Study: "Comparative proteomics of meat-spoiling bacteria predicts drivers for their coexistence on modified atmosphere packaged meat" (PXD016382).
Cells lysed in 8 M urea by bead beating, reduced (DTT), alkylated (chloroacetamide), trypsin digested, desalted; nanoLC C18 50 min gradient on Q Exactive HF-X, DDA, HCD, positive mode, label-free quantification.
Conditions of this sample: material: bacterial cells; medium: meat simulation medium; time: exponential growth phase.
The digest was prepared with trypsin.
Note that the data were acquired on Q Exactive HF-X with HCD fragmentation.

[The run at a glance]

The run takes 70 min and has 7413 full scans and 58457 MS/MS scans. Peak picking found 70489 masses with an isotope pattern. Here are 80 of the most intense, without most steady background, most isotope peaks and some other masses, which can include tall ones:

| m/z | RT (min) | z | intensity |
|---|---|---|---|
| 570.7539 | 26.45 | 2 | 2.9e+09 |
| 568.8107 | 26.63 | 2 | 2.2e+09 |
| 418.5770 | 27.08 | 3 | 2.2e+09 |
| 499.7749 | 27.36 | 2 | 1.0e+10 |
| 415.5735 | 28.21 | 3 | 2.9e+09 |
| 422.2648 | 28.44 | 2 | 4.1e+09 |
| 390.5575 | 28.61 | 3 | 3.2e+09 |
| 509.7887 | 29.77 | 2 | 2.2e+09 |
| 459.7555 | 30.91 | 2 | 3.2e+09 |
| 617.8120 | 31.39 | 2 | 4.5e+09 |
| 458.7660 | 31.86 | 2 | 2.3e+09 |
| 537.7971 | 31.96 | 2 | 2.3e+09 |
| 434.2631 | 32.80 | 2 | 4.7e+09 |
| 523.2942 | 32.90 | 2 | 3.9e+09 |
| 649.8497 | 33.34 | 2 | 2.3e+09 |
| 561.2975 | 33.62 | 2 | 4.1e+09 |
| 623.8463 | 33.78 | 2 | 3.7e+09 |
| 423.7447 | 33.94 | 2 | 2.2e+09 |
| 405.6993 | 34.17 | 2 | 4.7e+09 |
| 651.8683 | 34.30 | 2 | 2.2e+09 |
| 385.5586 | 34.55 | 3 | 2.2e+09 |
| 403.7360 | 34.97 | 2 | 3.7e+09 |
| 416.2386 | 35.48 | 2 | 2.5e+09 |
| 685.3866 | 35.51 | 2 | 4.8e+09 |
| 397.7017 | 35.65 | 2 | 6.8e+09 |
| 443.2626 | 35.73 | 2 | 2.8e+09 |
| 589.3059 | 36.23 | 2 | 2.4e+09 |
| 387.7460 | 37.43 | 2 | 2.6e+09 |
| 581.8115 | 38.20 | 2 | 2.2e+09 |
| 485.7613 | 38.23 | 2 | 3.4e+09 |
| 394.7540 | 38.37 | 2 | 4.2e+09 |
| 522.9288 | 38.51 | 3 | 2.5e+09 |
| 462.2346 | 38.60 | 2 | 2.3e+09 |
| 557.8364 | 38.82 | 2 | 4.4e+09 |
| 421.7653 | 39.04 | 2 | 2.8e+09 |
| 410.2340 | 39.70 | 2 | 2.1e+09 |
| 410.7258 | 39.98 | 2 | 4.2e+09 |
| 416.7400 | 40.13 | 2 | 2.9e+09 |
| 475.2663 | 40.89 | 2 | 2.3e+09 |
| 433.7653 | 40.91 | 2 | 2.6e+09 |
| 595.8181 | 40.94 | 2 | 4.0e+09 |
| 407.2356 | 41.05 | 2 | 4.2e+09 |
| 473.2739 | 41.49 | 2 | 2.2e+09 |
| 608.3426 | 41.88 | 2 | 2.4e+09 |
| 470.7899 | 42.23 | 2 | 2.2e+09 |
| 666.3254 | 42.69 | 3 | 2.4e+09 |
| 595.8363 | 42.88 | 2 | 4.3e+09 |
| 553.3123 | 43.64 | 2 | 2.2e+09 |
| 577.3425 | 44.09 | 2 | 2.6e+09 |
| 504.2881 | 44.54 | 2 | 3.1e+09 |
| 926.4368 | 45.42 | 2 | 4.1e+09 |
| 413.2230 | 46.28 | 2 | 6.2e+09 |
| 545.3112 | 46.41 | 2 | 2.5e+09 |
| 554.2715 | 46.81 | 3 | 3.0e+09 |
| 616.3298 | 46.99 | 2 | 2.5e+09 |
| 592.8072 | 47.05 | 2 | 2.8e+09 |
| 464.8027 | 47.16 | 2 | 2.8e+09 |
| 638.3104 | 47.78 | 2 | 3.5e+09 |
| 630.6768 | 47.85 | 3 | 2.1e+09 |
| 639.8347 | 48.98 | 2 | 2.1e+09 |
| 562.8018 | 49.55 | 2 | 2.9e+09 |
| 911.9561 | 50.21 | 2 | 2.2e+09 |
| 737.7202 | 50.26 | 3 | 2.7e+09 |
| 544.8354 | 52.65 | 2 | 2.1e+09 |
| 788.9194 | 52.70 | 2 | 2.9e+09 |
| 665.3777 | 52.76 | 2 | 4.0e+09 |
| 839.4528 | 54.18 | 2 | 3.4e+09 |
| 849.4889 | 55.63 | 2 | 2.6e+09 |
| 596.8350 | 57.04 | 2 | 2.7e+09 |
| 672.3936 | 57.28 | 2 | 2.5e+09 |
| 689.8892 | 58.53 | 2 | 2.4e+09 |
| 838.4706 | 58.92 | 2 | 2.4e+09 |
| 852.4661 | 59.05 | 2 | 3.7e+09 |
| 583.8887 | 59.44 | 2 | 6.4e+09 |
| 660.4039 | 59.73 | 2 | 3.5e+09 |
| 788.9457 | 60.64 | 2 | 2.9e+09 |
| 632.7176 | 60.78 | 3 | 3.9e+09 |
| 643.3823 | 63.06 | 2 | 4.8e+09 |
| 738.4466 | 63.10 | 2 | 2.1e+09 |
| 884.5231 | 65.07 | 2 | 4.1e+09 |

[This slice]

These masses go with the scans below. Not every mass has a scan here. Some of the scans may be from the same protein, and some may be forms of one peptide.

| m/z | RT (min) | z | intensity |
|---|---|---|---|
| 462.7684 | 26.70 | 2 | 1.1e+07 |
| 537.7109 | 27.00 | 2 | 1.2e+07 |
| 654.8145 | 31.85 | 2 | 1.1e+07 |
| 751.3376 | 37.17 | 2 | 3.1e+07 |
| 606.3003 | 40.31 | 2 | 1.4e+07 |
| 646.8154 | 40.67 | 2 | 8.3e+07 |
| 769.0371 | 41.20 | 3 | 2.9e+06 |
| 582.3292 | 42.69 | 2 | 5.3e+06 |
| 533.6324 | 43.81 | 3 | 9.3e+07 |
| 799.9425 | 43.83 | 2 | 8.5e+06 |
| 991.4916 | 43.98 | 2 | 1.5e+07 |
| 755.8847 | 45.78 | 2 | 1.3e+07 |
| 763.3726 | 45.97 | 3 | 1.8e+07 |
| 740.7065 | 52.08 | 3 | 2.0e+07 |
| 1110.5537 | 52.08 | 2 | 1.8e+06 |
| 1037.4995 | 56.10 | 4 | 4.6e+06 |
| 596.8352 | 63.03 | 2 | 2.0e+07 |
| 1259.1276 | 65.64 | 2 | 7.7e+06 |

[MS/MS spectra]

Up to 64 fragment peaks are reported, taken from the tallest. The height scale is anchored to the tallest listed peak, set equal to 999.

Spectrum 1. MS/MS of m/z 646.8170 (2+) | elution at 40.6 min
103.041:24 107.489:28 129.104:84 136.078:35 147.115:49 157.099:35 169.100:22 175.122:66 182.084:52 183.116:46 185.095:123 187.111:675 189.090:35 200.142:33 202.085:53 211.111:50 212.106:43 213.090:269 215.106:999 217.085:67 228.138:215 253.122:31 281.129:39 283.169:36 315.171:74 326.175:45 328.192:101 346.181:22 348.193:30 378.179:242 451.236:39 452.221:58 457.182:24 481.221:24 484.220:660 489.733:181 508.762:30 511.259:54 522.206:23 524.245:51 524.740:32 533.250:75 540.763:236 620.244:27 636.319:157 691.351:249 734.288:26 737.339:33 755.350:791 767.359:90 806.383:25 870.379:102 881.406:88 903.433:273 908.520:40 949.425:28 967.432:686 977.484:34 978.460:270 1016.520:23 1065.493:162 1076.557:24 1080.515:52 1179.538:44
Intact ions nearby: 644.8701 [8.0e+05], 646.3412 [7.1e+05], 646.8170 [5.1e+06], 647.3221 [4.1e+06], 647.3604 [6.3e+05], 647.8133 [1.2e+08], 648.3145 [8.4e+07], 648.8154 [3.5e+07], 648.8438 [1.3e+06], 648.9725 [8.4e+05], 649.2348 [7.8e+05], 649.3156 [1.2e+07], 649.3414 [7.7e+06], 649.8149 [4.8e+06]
Assignments: {"y1": 175.122, "y3": 451.236, "y5": 636.319, "y6": 767.359, "y7": 881.406, "y8": 978.460, "y8^2": 489.733, "y9": 1065.493, "y9^2": 533.250, "y10": 1179.538, "b2": 228.138, "b3": 315.171, "y8-NH3^2": 481.221, "y9-H2O^2": 524.245, "y9-NH3^2": 524.740, "b2-NH3": 211.111, "a2": 200.142}
Proposed sequence: INSPNMGQFER
Conf.: very high, 99%
Protein: Fe-S cluster assembly protein SufB (sufB, A0A1D2KL64)
Further peaks fit a co-eluting peptide: DVLPDPM(ox)YNSK, 2+, precursor 647.81. Ions: y1 147.115, b2 215.106, b3 328.192, y3 348.193, y4 511.259, y6 755.350, y7 870.379, y8 967.432, y9 1080.515

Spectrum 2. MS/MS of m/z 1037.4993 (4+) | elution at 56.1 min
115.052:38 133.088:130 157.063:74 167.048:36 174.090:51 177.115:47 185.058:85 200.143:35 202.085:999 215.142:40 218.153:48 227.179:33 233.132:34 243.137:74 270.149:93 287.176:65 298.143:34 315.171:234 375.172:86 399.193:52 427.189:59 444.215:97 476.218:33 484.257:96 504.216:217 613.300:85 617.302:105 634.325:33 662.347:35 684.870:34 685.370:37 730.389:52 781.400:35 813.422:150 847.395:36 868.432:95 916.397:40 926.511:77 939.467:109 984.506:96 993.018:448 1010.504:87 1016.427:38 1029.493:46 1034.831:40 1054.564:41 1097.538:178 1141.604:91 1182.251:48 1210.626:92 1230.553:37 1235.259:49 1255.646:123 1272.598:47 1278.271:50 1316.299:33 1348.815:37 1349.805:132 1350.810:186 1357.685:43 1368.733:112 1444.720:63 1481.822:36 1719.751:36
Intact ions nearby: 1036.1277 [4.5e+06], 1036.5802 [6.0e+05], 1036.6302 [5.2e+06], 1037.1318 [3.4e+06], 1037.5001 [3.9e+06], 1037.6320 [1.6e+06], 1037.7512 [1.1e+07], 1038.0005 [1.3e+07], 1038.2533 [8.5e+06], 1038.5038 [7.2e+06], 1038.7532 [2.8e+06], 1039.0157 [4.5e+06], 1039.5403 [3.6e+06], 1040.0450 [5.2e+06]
Assignments: {"y2": 218.153, "y4": 484.257, "y5": 613.300, "y7": 813.422, "y8": 926.511, "y9": 1054.564, "y10": 1141.604, "y11": 1255.646, "y12": 1368.733, "y12^2": 684.870, "y13": 1481.822, "y17^2": 993.018, "y17^3": 662.347, "y32^3": 1235.259, "y33^3": 1278.271, "b2": 202.085, "b3": 315.171, "b4": 444.215, "y2-H2O": 200.143, "y17-NH3^2": 984.506, "b2-NH3": 185.058, "b3-NH3": 298.143, "b4-NH3": 427.189, "b18-H2O^2": 1016.427, "a2": 174.090, "a3": 287.176, "int(TL)": 215.142, "int(LI)": 227.179, "int(IE)": 243.137, "int(PYN)": 375.172, "int(PYNE)": 504.216, "int(PYNEI)": 617.302, "int(PYNEIL)": 730.389, "y12^2 13C": 685.370}
Proposed sequence: SNIEC(cam)DTLIMDHESTSDTIPYNEILNSQISLEHEAK
Conf.: high, 90%
Protein: Fe-S cluster assembly protein SufB (sufB, A0A1D2KL64)
Further peaks fit a co-eluting peptide: ASLETESFLSAASFQETTR, 2+, precursor 1038.02. Ions: y5 634.325, y6 781.400, y7 868.432, y8 939.467, y9 1010.504, y10 1097.538, y11 1210.626, y13 1444.720

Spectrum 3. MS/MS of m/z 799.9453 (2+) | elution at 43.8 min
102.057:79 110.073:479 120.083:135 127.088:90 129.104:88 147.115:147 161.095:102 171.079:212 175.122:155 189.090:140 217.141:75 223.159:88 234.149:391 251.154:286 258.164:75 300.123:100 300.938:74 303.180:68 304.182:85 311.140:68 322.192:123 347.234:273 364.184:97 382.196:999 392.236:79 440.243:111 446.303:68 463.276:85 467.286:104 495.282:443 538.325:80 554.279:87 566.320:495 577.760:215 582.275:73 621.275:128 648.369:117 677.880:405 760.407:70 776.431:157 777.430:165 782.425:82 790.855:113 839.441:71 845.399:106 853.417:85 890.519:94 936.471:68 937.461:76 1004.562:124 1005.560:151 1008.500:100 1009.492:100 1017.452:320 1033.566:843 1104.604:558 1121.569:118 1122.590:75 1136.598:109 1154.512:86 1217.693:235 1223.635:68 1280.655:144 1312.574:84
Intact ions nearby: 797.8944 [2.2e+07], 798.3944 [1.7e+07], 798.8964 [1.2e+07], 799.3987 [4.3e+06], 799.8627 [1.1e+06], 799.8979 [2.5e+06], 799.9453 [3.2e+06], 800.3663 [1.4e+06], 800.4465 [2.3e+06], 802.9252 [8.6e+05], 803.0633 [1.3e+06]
Assignments: {"y1": 147.115, "y2": 234.149, "y3": 347.234, "y10": 1033.566, "y11": 1104.604, "y12": 1217.693, "y13^2": 677.880, "b3": 382.196, "b4": 495.282, "b5": 566.320, "y1-H2O": 129.104, "b3-H2O": 364.184, "a2": 217.141, "a4": 467.286, "a5": 538.325, "int(TS-CO)": 161.095, "int(TS-H2O)": 171.079, "int(TS)": 189.090, "int(IH-CO)": 223.159, "int(IH)": 251.154, "int(HLA)": 322.192, "immonium H": 110.073}
Proposed sequence: MIHLAPNTSSSIISK
Conf.: very high, 99%
Protein: Fe-S cluster assembly protein SufB (sufB, A0A1D2KL64)

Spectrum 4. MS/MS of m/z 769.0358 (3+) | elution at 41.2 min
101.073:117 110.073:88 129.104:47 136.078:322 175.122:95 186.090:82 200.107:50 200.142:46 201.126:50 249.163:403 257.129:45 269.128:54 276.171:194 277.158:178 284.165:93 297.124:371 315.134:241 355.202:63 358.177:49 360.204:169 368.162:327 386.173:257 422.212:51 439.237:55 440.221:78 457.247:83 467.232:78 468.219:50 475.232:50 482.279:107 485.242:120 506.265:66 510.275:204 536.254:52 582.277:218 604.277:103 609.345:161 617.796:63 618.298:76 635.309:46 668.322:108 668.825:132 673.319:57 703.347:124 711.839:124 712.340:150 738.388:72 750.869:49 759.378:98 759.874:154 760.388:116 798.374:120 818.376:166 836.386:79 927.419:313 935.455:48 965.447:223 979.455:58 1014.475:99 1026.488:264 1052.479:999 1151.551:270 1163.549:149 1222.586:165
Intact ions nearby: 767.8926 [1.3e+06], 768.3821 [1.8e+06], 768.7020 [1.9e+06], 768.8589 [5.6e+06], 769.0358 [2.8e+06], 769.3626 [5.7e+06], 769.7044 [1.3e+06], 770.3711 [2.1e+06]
Assignments: {"y3": 422.212, "y4": 536.254, "y5": 673.319, "y6": 836.386, "y7": 935.455, "y7^2": 468.219, "y9": 1163.549, "y9^2": 582.277, "y18^2": 1014.475, "b2": 277.158, "y1-H2O": 129.104, "a2": 249.163, "immonium Q": 101.073, "immonium H": 110.073, "immonium Y": 136.078}
Proposed sequence: YLAGASAQYESEVVYHNM(ox)QK picked at isotope +1
Conf.: high, 90%
Protein: Fe-S cluster assembly protein SufB (sufB, A0A1D2KL64)

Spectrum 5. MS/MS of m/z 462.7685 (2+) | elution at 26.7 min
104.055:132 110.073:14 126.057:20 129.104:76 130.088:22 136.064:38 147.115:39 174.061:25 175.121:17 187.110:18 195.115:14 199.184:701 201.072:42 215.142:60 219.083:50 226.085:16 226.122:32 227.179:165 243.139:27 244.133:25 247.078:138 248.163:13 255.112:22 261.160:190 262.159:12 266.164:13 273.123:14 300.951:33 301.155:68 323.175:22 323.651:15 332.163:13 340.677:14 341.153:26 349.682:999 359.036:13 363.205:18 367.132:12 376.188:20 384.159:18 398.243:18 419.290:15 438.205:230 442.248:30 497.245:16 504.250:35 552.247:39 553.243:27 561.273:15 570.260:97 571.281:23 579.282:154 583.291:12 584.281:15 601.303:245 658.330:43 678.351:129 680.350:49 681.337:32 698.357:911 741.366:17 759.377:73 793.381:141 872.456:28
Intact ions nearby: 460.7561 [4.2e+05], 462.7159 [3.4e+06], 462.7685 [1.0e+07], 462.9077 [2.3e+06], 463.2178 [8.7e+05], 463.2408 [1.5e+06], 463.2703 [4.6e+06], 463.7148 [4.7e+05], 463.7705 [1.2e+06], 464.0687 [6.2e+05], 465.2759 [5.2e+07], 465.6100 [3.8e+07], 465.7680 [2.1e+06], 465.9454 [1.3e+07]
Assignments: {"y1": 147.115, "y2": 261.160, "y3": 376.188, "y4": 504.250, "y5": 601.303, "y5^2": 301.155, "y6": 698.357, "y6^2": 349.682, "b2": 227.179, "y1-H2O": 129.104, "y1-NH3": 130.088, "y2-NH3": 244.133, "y5-H2O": 583.291, "y5-NH3": 584.281, "y6-H2O": 680.350, "y6-H2O^2": 340.677, "a2": 199.184, "int(PP)": 195.115, "int(PQ)": 226.122, "int(PPQ)": 323.175, "int(PQD)": 341.153, "int(PPQD)": 438.205, "int(PPQDN)": 552.247}
Proposed sequence: IIPPQDNK
Conf.: very high, 99%
Protein: Fe-S cluster assembly protein SufB (sufB, A0A1D2KL64)
Further peaks fit a co-eluting peptide: IENGTITSETGHK, 3+, precursor 462.91. Ions: b2 243.139, y4 442.248, y6 658.330, y7 759.377, y8 872.456

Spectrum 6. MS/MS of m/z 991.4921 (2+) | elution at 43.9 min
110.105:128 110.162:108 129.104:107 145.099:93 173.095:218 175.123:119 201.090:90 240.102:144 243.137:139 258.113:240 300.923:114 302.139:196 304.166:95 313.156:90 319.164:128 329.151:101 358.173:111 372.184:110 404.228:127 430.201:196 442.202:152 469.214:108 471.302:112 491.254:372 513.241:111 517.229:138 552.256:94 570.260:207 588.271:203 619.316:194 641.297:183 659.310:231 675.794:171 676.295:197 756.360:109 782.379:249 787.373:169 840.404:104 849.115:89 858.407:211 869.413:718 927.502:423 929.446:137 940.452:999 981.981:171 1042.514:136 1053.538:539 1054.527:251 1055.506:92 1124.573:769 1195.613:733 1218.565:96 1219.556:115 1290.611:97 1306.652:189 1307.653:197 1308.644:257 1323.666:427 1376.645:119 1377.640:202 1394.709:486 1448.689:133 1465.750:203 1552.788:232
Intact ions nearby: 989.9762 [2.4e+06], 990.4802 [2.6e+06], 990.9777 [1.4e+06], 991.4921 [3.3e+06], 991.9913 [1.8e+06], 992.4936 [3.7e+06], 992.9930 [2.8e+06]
Assignments: {"y4": 491.254, "y5": 619.316, "y6": 782.379, "y7": 869.413, "y8": 940.452, "y9": 1053.538, "y10": 1124.573, "y11": 1195.613, "y12": 1323.666, "y13": 1394.709, "y14": 1465.750, "y15": 1552.788, "b2": 173.095, "b3": 302.139, "b4": 430.201, "b5": 517.229, "b6": 588.271, "b7": 659.310, "b8": 787.373, "b9": 858.407, "b10": 929.446, "y1-H2O": 129.104, "y12-NH3": 1306.652, "b6-H2O": 570.260, "b7-H2O": 641.297, "b9-H2O": 840.404, "a2": 145.099, "int(AE)": 201.090, "int(EQ-H2O)": 240.102, "int(EQ)": 258.113, "int(AEQ)": 329.151, "y12-NH3 13C": 1307.653}
Proposed sequence: TAEQSAAQAALASYQSQEK
Conf.: very high, 99%
Protein: Ribonuclease 3 (rnc, A0A1D2KVZ1)

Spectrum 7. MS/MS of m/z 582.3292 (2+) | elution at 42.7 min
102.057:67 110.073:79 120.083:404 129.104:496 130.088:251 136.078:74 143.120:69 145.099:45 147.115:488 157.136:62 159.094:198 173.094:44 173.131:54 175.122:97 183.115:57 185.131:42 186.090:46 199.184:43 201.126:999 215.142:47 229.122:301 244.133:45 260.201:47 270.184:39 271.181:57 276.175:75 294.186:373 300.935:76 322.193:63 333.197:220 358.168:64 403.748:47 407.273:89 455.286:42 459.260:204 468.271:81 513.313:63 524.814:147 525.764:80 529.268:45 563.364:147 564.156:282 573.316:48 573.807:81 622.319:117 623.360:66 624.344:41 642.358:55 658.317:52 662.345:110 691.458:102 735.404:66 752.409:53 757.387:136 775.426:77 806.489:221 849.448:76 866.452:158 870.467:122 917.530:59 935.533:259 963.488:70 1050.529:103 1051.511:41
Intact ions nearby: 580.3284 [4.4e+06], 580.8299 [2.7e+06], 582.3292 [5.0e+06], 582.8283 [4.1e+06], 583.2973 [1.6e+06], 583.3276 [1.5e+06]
Assignments: {"y1": 147.115, "y2": 294.186, "y3": 407.273, "y5": 563.364, "y6": 691.458, "y7": 806.489, "y7^2": 403.748, "y8": 935.533, "y8^2": 468.271, "y9^2": 524.814, "b2": 229.122, "b3": 358.168, "b6": 658.317, "b7": 757.387, "b8": 870.467, "y1-H2O": 129.104, "y1-NH3": 130.088, "y2-H2O": 276.175, "y8-H2O": 917.530, "y8-H2O^2": 459.260, "a2": 201.126, "int(DK)": 244.133, "int(GVI)": 270.184, "immonium E": 102.057, "immonium F": 120.083}
Proposed sequence: DLEDKGVIFK
Conf.: very high, 99%
Protein: Fe-S cluster assembly protein SufB (sufB, A0A1D2KL64)

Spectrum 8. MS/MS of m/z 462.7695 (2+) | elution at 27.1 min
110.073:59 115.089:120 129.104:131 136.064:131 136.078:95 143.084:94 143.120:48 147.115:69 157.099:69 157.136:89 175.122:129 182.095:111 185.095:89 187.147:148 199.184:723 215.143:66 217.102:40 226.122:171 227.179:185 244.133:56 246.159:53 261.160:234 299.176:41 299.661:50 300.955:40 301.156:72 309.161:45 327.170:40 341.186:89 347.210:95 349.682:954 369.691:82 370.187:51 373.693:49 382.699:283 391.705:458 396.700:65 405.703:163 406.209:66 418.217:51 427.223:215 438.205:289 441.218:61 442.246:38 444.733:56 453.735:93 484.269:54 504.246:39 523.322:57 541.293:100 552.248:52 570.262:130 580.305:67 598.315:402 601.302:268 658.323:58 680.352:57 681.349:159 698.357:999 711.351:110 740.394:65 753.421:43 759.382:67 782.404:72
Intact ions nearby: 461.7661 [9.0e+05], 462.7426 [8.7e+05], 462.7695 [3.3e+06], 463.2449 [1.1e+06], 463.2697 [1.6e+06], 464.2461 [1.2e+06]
Same precursor as scan 5 and at about the same time. The peaks in common include that scan's b2, y1, y2, y4, y5, y5^2, y6 and y6^2.
Assignments: {"y1": 147.115, "y2": 261.160, "y4": 504.246, "y5": 601.302, "y5^2": 301.156, "y6": 698.357, "y6^2": 349.682, "b2": 227.179, "y1-H2O": 129.104, "y2-NH3": 244.133, "y6-H2O": 680.352, "a2": 199.184, "int(PPQD)": 438.205, "int(PPQDN)": 552.248}
Proposed sequence: IIPPQDNK
Conf.: very high, 99%
Protein: Fe-S cluster assembly protein SufB (sufB, A0A1D2KL64)

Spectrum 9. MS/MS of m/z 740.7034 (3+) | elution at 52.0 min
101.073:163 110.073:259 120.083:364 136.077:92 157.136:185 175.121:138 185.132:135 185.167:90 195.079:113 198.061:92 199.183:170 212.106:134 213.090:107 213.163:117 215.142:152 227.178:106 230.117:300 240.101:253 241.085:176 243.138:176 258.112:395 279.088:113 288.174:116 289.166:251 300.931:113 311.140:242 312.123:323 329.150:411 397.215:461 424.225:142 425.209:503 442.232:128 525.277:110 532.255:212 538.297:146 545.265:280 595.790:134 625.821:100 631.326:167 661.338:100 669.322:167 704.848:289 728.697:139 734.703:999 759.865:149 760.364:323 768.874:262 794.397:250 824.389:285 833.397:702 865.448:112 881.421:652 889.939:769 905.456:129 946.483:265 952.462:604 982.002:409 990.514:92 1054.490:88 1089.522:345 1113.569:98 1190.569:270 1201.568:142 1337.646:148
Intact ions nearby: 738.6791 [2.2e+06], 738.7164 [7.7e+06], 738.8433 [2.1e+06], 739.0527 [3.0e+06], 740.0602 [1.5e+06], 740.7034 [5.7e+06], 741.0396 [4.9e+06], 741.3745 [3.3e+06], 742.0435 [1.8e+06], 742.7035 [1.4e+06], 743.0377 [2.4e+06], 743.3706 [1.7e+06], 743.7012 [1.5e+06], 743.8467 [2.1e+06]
Assignments: {"y1": 175.121, "y2": 289.166, "y4": 532.255, "y5": 631.326, "y6": 794.397, "y7": 881.421, "y8": 952.462, "y9": 1089.522, "y9^2": 545.265, "y10": 1190.569, "y10^2": 595.790, "y11": 1337.646, "y11^2": 669.322, "y12^2": 704.848, "y13^2": 768.874, "y14^2": 833.397, "y15^2": 889.939, "y16^2": 946.483, "y17^2": 982.002, "b2": 258.112, "b3": 329.150, "b4": 442.232, "y13-H2O^2": 759.865, "y13-NH3^2": 760.364, "y14-H2O^2": 824.389, "b2-H2O": 240.101, "b2-NH3": 241.085, "b3-H2O": 311.140, "b3-NH3": 312.123, "b4-H2O": 424.225, "b4-NH3": 425.209, "b5-NH3": 538.297, "b8-H2O": 865.448, "b10-H2O": 1113.569, "b11-H2O^2": 625.821, "b12-H2O^2": 661.338, "a1": 101.073, "a2": 230.117, "precursor-H2O^3": 734.703, "int(AL-CO)": 157.136, "int(AL)": 185.132, "int(LL-CO)": 199.183, "int(LE-CO)": 215.142, "int(LL)": 227.178, "int(LE)": 243.138, "immonium H": 110.073, "immonium F": 120.083, "immonium Y": 136.077}
Proposed sequence: QEALLEQAFTHASYVNENR
Conf.: very high, 99%
Protein: Ribonuclease 3 (rnc, A0A1D2KVZ1)

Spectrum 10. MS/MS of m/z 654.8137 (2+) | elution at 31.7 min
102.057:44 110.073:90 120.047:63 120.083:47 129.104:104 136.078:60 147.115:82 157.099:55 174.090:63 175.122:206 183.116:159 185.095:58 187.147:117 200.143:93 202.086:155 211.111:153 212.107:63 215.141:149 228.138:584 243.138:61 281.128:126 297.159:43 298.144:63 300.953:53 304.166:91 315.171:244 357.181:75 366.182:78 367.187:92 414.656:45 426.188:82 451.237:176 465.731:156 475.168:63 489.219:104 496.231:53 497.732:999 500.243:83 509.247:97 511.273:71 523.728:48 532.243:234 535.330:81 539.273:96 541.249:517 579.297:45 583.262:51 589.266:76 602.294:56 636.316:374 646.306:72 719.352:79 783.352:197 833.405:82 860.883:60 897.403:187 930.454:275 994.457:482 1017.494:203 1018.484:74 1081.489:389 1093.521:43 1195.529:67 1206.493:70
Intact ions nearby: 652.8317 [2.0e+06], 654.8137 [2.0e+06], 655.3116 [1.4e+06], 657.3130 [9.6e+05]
Relative to scan 1, this peptide measures about 15.99 Da heavier. Shared peaks include scan 1's b2, b3, y1, y3 and y5. Shifted by that mass, divided by the ion's charge: that scan's y6 to 783.352, y7 to 897.403, y8 to 994.457, y8^2 to 497.732, y9 to 1081.489.
Assignments: {"y1": 175.122, "y2": 304.166, "y3": 451.237, "y4": 579.297, "y5": 636.316, "y6": 783.352, "y7": 897.403, "y8": 994.457, "y8^2": 497.732, "y9": 1081.489, "y9^2": 541.249, "y10": 1195.529, "b2": 228.138, "b3": 315.171, "y7-CH4SO": 833.405, "y8-CH4SO": 930.454, "y8-CH4SO^2": 465.731, "y8-NH3^2": 489.219, "y9-CH4SO": 1017.494, "y9-H2O^2": 532.243, "y10-H2O^2": 589.266, "b2-NH3": 211.111, "b3-H2O": 297.159, "b3-NH3": 298.144, "b5-NH3": 509.247, "a2": 200.143, "precursor-NH3^2": 646.306, "int(SP-CO)": 157.099, "int(NS-CO)": 174.090, "int(SP)": 185.095, "int(NS)": 202.086, "int(PN)": 212.107, "immonium E": 102.057, "immonium F": 120.083}
Proposed sequence: INSPNM(ox)GQFER
Conf.: very high, 99%
Protein: Fe-S cluster assembly protein SufB (sufB, A0A1D2KL64)

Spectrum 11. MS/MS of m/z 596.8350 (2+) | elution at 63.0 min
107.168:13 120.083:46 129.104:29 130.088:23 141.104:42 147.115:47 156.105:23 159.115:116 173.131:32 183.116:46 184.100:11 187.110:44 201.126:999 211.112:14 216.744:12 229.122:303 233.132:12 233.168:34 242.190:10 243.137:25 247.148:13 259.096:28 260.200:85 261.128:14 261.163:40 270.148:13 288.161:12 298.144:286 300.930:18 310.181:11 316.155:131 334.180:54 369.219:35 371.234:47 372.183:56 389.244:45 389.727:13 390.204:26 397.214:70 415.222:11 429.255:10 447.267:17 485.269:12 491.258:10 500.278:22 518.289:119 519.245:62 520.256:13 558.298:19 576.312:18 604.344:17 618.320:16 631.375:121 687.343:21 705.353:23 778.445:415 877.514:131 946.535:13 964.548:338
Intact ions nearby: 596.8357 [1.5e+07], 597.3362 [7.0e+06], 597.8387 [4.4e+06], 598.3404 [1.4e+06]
Assignments: {"y1": 147.115, "y2": 260.200, "y3": 389.244, "y4": 518.289, "y5": 631.375, "y6": 778.445, "y6^2": 389.727, "y7": 877.514, "y8": 964.548, "b2": 229.122, "b3": 316.155, "b4": 415.222, "y1-H2O": 129.104, "y1-NH3": 130.088, "y2-H2O": 242.190, "y3-H2O": 371.234, "y4-H2O": 500.278, "y8-H2O": 946.535, "b2-H2O": 211.112, "b3-H2O": 298.144, "b4-H2O": 397.214, "a2": 201.126, "a3": 288.161, "int(SV-CO)": 159.115, "int(SV)": 187.110, "int(FI-CO)": 233.168, "int(IE)": 243.137, "int(VF)": 247.148, "int(EE)": 259.096, "int(FI)": 261.163, "int(SVF)": 334.180, "int(IEE)": 372.183, "int(LSVF)": 447.267, "int(IEEL)": 485.269, "immonium F": 120.083}
Proposed sequence: DLSVFIEELK
Conf.: very high, 99%
Protein: Transcriptional repressor NrdR (nrdR, A0A1D2JZX9)

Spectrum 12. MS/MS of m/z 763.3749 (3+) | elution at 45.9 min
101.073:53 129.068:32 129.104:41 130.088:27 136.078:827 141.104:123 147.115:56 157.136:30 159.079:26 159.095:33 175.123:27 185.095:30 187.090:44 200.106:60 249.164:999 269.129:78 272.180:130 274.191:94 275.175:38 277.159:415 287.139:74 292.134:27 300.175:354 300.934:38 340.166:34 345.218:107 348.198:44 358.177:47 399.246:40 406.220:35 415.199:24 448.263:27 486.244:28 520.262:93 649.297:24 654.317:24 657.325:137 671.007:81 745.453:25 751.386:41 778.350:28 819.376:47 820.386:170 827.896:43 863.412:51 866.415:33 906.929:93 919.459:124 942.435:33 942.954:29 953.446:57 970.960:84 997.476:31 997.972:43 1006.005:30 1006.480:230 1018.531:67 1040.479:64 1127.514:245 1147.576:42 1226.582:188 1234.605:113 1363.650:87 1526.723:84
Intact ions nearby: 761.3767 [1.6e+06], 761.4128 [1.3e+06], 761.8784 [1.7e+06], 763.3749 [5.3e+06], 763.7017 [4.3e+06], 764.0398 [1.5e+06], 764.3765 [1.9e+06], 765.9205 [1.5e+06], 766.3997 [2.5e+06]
Assignments: {"y1": 147.115, "y2": 275.175, "y3": 406.220, "y4": 520.262, "y5": 657.325, "y6": 820.386, "y7": 919.459, "y8": 1018.531, "y9": 1147.576, "y10": 1234.605, "y11": 1363.650, "y12": 1526.723, "y13^2": 827.896, "y14^2": 863.412, "y15^2": 906.929, "y17^2": 970.960, "y18^2": 1006.480, "b2": 277.159, "b3": 348.198, "y1-H2O": 129.104, "y1-NH3": 130.088, "y13-NH3^2": 819.376, "y18-H2O^2": 997.476, "y18-NH3^2": 997.972, "a2": 249.164, "int(AG)": 129.068, "int(AS)": 159.079, "int(AQ)": 200.106, "int(SAQ-H2O)": 269.129, "int(SAQ)": 287.139, "int(QY)": 292.134, "int(ASAQ)": 358.177, "immonium Q": 101.073, "immonium Y": 136.078}
Proposed sequence: YLAGASAQYESEVVYHNMQK
Conf.: very high, 99%
Protein: Fe-S cluster assembly protein SufB (sufB, A0A1D2KL64)
Further peaks fit a co-eluting peptide: LWVSSSDYQADVR, 2+, precursor 763.38. Ions: y1 175.123, y2 274.191, b2 300.175, b3 399.246, y6 751.386, y7 866.415, y8 953.446, y9 1040.479, y10 1127.514, y11 1226.582

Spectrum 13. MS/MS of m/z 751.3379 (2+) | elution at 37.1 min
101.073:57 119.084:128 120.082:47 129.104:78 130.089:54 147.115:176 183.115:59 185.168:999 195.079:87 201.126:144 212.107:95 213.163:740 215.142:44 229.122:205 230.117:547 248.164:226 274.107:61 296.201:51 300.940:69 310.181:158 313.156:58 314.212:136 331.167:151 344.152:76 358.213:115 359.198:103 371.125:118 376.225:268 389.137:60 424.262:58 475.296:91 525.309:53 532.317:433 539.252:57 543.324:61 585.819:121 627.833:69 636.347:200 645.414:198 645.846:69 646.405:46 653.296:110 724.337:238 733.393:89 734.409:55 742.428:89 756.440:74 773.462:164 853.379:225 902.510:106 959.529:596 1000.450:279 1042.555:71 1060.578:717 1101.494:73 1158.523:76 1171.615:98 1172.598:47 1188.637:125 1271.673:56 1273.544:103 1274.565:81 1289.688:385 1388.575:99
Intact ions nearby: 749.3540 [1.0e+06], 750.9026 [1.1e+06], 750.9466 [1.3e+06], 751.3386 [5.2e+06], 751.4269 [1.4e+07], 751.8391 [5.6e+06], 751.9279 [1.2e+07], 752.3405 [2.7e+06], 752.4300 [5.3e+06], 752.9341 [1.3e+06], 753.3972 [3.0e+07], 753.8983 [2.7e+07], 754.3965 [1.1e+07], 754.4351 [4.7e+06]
Assignments: {"y1": 147.115, "y2": 310.181, "y4": 539.252, "y5": 653.296, "y6": 724.337, "y7": 853.379, "y8": 1000.450, "y9": 1101.494, "y10": 1158.523, "y11": 1273.544, "y12": 1388.575, "b2": 229.122, "b3": 344.152, "y1-H2O": 129.104, "y1-NH3": 130.089, "a2": 201.126, "immonium F": 120.082}
Proposed sequence: IDDGTFEANNDYK
Conf.: very high, 99%
Protein: Ribonuclease 3 (rnc, A0A1D2KVZ1)
Further peaks fit a co-eluting peptide: VITQTGEQLGVQTK, 2+, precursor 751.43. Ions: b2 213.163, y2 248.164, b3 314.212, y3 376.225, y4 475.296, y5 532.317, b5 543.324, y7 773.462, y8 902.510, y9 959.529, y10 1060.578, y11 1188.637, y12 1289.688

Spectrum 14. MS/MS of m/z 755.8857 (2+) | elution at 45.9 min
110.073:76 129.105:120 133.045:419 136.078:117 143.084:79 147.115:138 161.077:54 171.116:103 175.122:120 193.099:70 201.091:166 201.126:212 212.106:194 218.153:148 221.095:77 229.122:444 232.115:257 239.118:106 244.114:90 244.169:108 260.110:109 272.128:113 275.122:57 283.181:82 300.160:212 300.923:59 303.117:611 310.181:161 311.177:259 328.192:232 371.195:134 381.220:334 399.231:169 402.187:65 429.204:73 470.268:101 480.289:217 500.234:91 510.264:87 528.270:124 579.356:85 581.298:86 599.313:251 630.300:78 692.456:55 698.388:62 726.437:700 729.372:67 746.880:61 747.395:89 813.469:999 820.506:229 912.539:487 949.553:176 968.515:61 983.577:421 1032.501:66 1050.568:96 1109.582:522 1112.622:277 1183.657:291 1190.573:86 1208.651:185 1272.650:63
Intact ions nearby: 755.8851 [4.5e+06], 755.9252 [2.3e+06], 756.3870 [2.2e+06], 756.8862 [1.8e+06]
Assignments: {"y1": 147.115, "y2": 218.153, "y3": 381.220, "y4": 480.289, "y5": 579.356, "y8": 820.506, "y9": 949.553, "y10": 1109.582, "y11": 1208.651, "b2": 143.084, "b3": 303.117, "b4": 402.187, "y1-H2O": 129.105, "y2-NH3": 201.126, "a3": 275.122, "precursor-H2O^2": 746.880, "int(EGAL)": 371.195, "immonium C(cam)": 133.045, "immonium Y": 136.078}
Proposed sequence: AAC(cam)VC(cam)EGALVVYAK
Conf.: very high, 99%
Protein: Ribonuclease 3 (rnc, A0A1D2KVZ1)

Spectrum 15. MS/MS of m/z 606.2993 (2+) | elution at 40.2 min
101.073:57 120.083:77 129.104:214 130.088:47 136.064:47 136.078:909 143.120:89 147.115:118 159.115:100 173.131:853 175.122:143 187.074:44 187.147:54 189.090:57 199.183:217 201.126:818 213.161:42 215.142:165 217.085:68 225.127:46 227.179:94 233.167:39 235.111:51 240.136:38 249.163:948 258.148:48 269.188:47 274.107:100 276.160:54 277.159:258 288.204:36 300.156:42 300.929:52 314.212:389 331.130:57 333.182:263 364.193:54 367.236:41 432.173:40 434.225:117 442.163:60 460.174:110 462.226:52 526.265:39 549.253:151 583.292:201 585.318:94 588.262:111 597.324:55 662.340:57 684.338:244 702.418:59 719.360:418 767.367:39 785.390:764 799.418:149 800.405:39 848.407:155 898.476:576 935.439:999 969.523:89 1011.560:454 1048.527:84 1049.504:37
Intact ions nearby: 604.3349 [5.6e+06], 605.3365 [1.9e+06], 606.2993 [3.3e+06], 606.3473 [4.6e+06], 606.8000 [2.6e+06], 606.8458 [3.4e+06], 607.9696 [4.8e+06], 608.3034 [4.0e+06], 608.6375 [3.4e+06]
Assignments: {"y1": 175.122, "y3": 434.225, "y4": 549.253, "y5": 662.340, "y6": 719.360, "y7": 848.407, "y8": 935.439, "y9": 1048.527, "b2": 277.159, "b3": 364.193, "a2": 249.163, "int(SEG)": 274.107, "immonium Y": 136.078}
Proposed sequence: YLSEGIDC(cam)VR
Conf.: very high, 99%
Protein: Ribonuclease 3 (rnc, A0A1D2KVZ1)

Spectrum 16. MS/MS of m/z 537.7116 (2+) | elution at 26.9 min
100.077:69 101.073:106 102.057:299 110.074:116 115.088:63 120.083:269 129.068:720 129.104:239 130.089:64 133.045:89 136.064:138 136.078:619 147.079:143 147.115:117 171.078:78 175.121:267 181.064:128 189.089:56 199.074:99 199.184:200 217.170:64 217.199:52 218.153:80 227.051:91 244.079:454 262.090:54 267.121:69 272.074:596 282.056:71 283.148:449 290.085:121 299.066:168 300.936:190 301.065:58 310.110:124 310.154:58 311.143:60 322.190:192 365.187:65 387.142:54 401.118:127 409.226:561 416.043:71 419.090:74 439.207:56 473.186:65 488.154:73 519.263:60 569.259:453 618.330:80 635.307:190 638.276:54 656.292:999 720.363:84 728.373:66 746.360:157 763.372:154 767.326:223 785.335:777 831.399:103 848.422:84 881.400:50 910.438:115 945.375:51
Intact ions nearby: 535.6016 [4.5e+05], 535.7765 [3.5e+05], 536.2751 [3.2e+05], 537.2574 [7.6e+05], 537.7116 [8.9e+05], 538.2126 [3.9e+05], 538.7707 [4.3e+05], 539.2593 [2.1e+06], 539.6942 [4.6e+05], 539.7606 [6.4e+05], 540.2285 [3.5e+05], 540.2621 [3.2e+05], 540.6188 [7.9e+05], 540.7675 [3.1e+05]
Assignments: {"y1": 175.121, "y2": 322.190, "y3": 409.226, "y4": 569.259, "y5": 656.292, "y6": 785.335, "y7": 945.375, "y7^2": 473.186, "b2": 290.085, "y5-H2O": 638.276, "y6-H2O": 767.326, "b2-H2O": 272.074, "b3-H2O": 401.118, "b4-H2O": 488.154, "a1": 102.057, "a2": 262.090, "immonium F": 120.083, "immonium C(cam)": 133.045}
Proposed sequence: EC(cam)ESC(cam)SFR
Conf.: very high, 99%
Protein: Transcriptional repressor NrdR (nrdR, A0A1D2JZX9)
Further peaks fit a co-eluting peptide: YFQSNTDAK, 2+, precursor 537.26. Ions: y1 147.115, y2 218.153, b2 311.143, b3 439.207, y6 635.307, y7 763.372, y8 910.438

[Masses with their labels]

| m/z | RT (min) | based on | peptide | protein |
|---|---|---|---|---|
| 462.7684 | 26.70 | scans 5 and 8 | IIPPQDNK | sufB |
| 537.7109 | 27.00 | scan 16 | EC(cam)ESC(cam)SFR | nrdR |
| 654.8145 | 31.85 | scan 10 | INSPNM(ox)GQFER | sufB |
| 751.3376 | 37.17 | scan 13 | IDDGTFEANNDYK | rnc |
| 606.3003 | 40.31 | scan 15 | YLSEGIDC(cam)VR | rnc |
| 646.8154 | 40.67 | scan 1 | INSPNMGQFER | sufB |
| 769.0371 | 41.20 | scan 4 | YLAGASAQYESEVVYHNM(ox)QK picked at isotope +1 | sufB |
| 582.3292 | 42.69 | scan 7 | DLEDKGVIFK | sufB |
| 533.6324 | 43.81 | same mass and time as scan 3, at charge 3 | MIHLAPNTSSSIISK | sufB |
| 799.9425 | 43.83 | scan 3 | MIHLAPNTSSSIISK | sufB |
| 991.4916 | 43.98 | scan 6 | TAEQSAAQAALASYQSQEK | rnc |
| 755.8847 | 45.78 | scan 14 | AAC(cam)VC(cam)EGALVVYAK | rnc |
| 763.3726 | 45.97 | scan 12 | YLAGASAQYESEVVYHNMQK | sufB |
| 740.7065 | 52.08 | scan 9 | QEALLEQAFTHASYVNENR | rnc |
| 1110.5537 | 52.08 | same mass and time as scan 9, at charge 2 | QEALLEQAFTHASYVNENR | rnc |
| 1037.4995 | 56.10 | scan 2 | SNIEC(cam)DTLIMDHESTSDTIPYNEILNSQISLEHEAK | sufB |
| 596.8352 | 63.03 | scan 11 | DLSVFIEELK | nrdR |
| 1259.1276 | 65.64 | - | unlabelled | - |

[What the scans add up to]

- Scans 1, 2, 3, 4, 5, 7, 8, 10 and 12: 6 peptides of Fe-S cluster assembly protein SufB (sufB, A0A1D2KL64). These scans cover residues 115-144, 164-171, 204-214, 331-345 and 371-406 of its 465 residues.
- Scans 6, 9, 13, 14 and 15: 5 peptides of Ribonuclease 3 (rnc, A0A1D2KVZ1). These scans cover residues 17-35, 78-91, 129-138, 149-161 and 213-231 of its 233 residues.
- Scans 11 and 16: 2 peptides of Transcriptional repressor NrdR (nrdR, A0A1D2JZX9). These scans cover residues 30-37 and 136-145 of its 152 residues.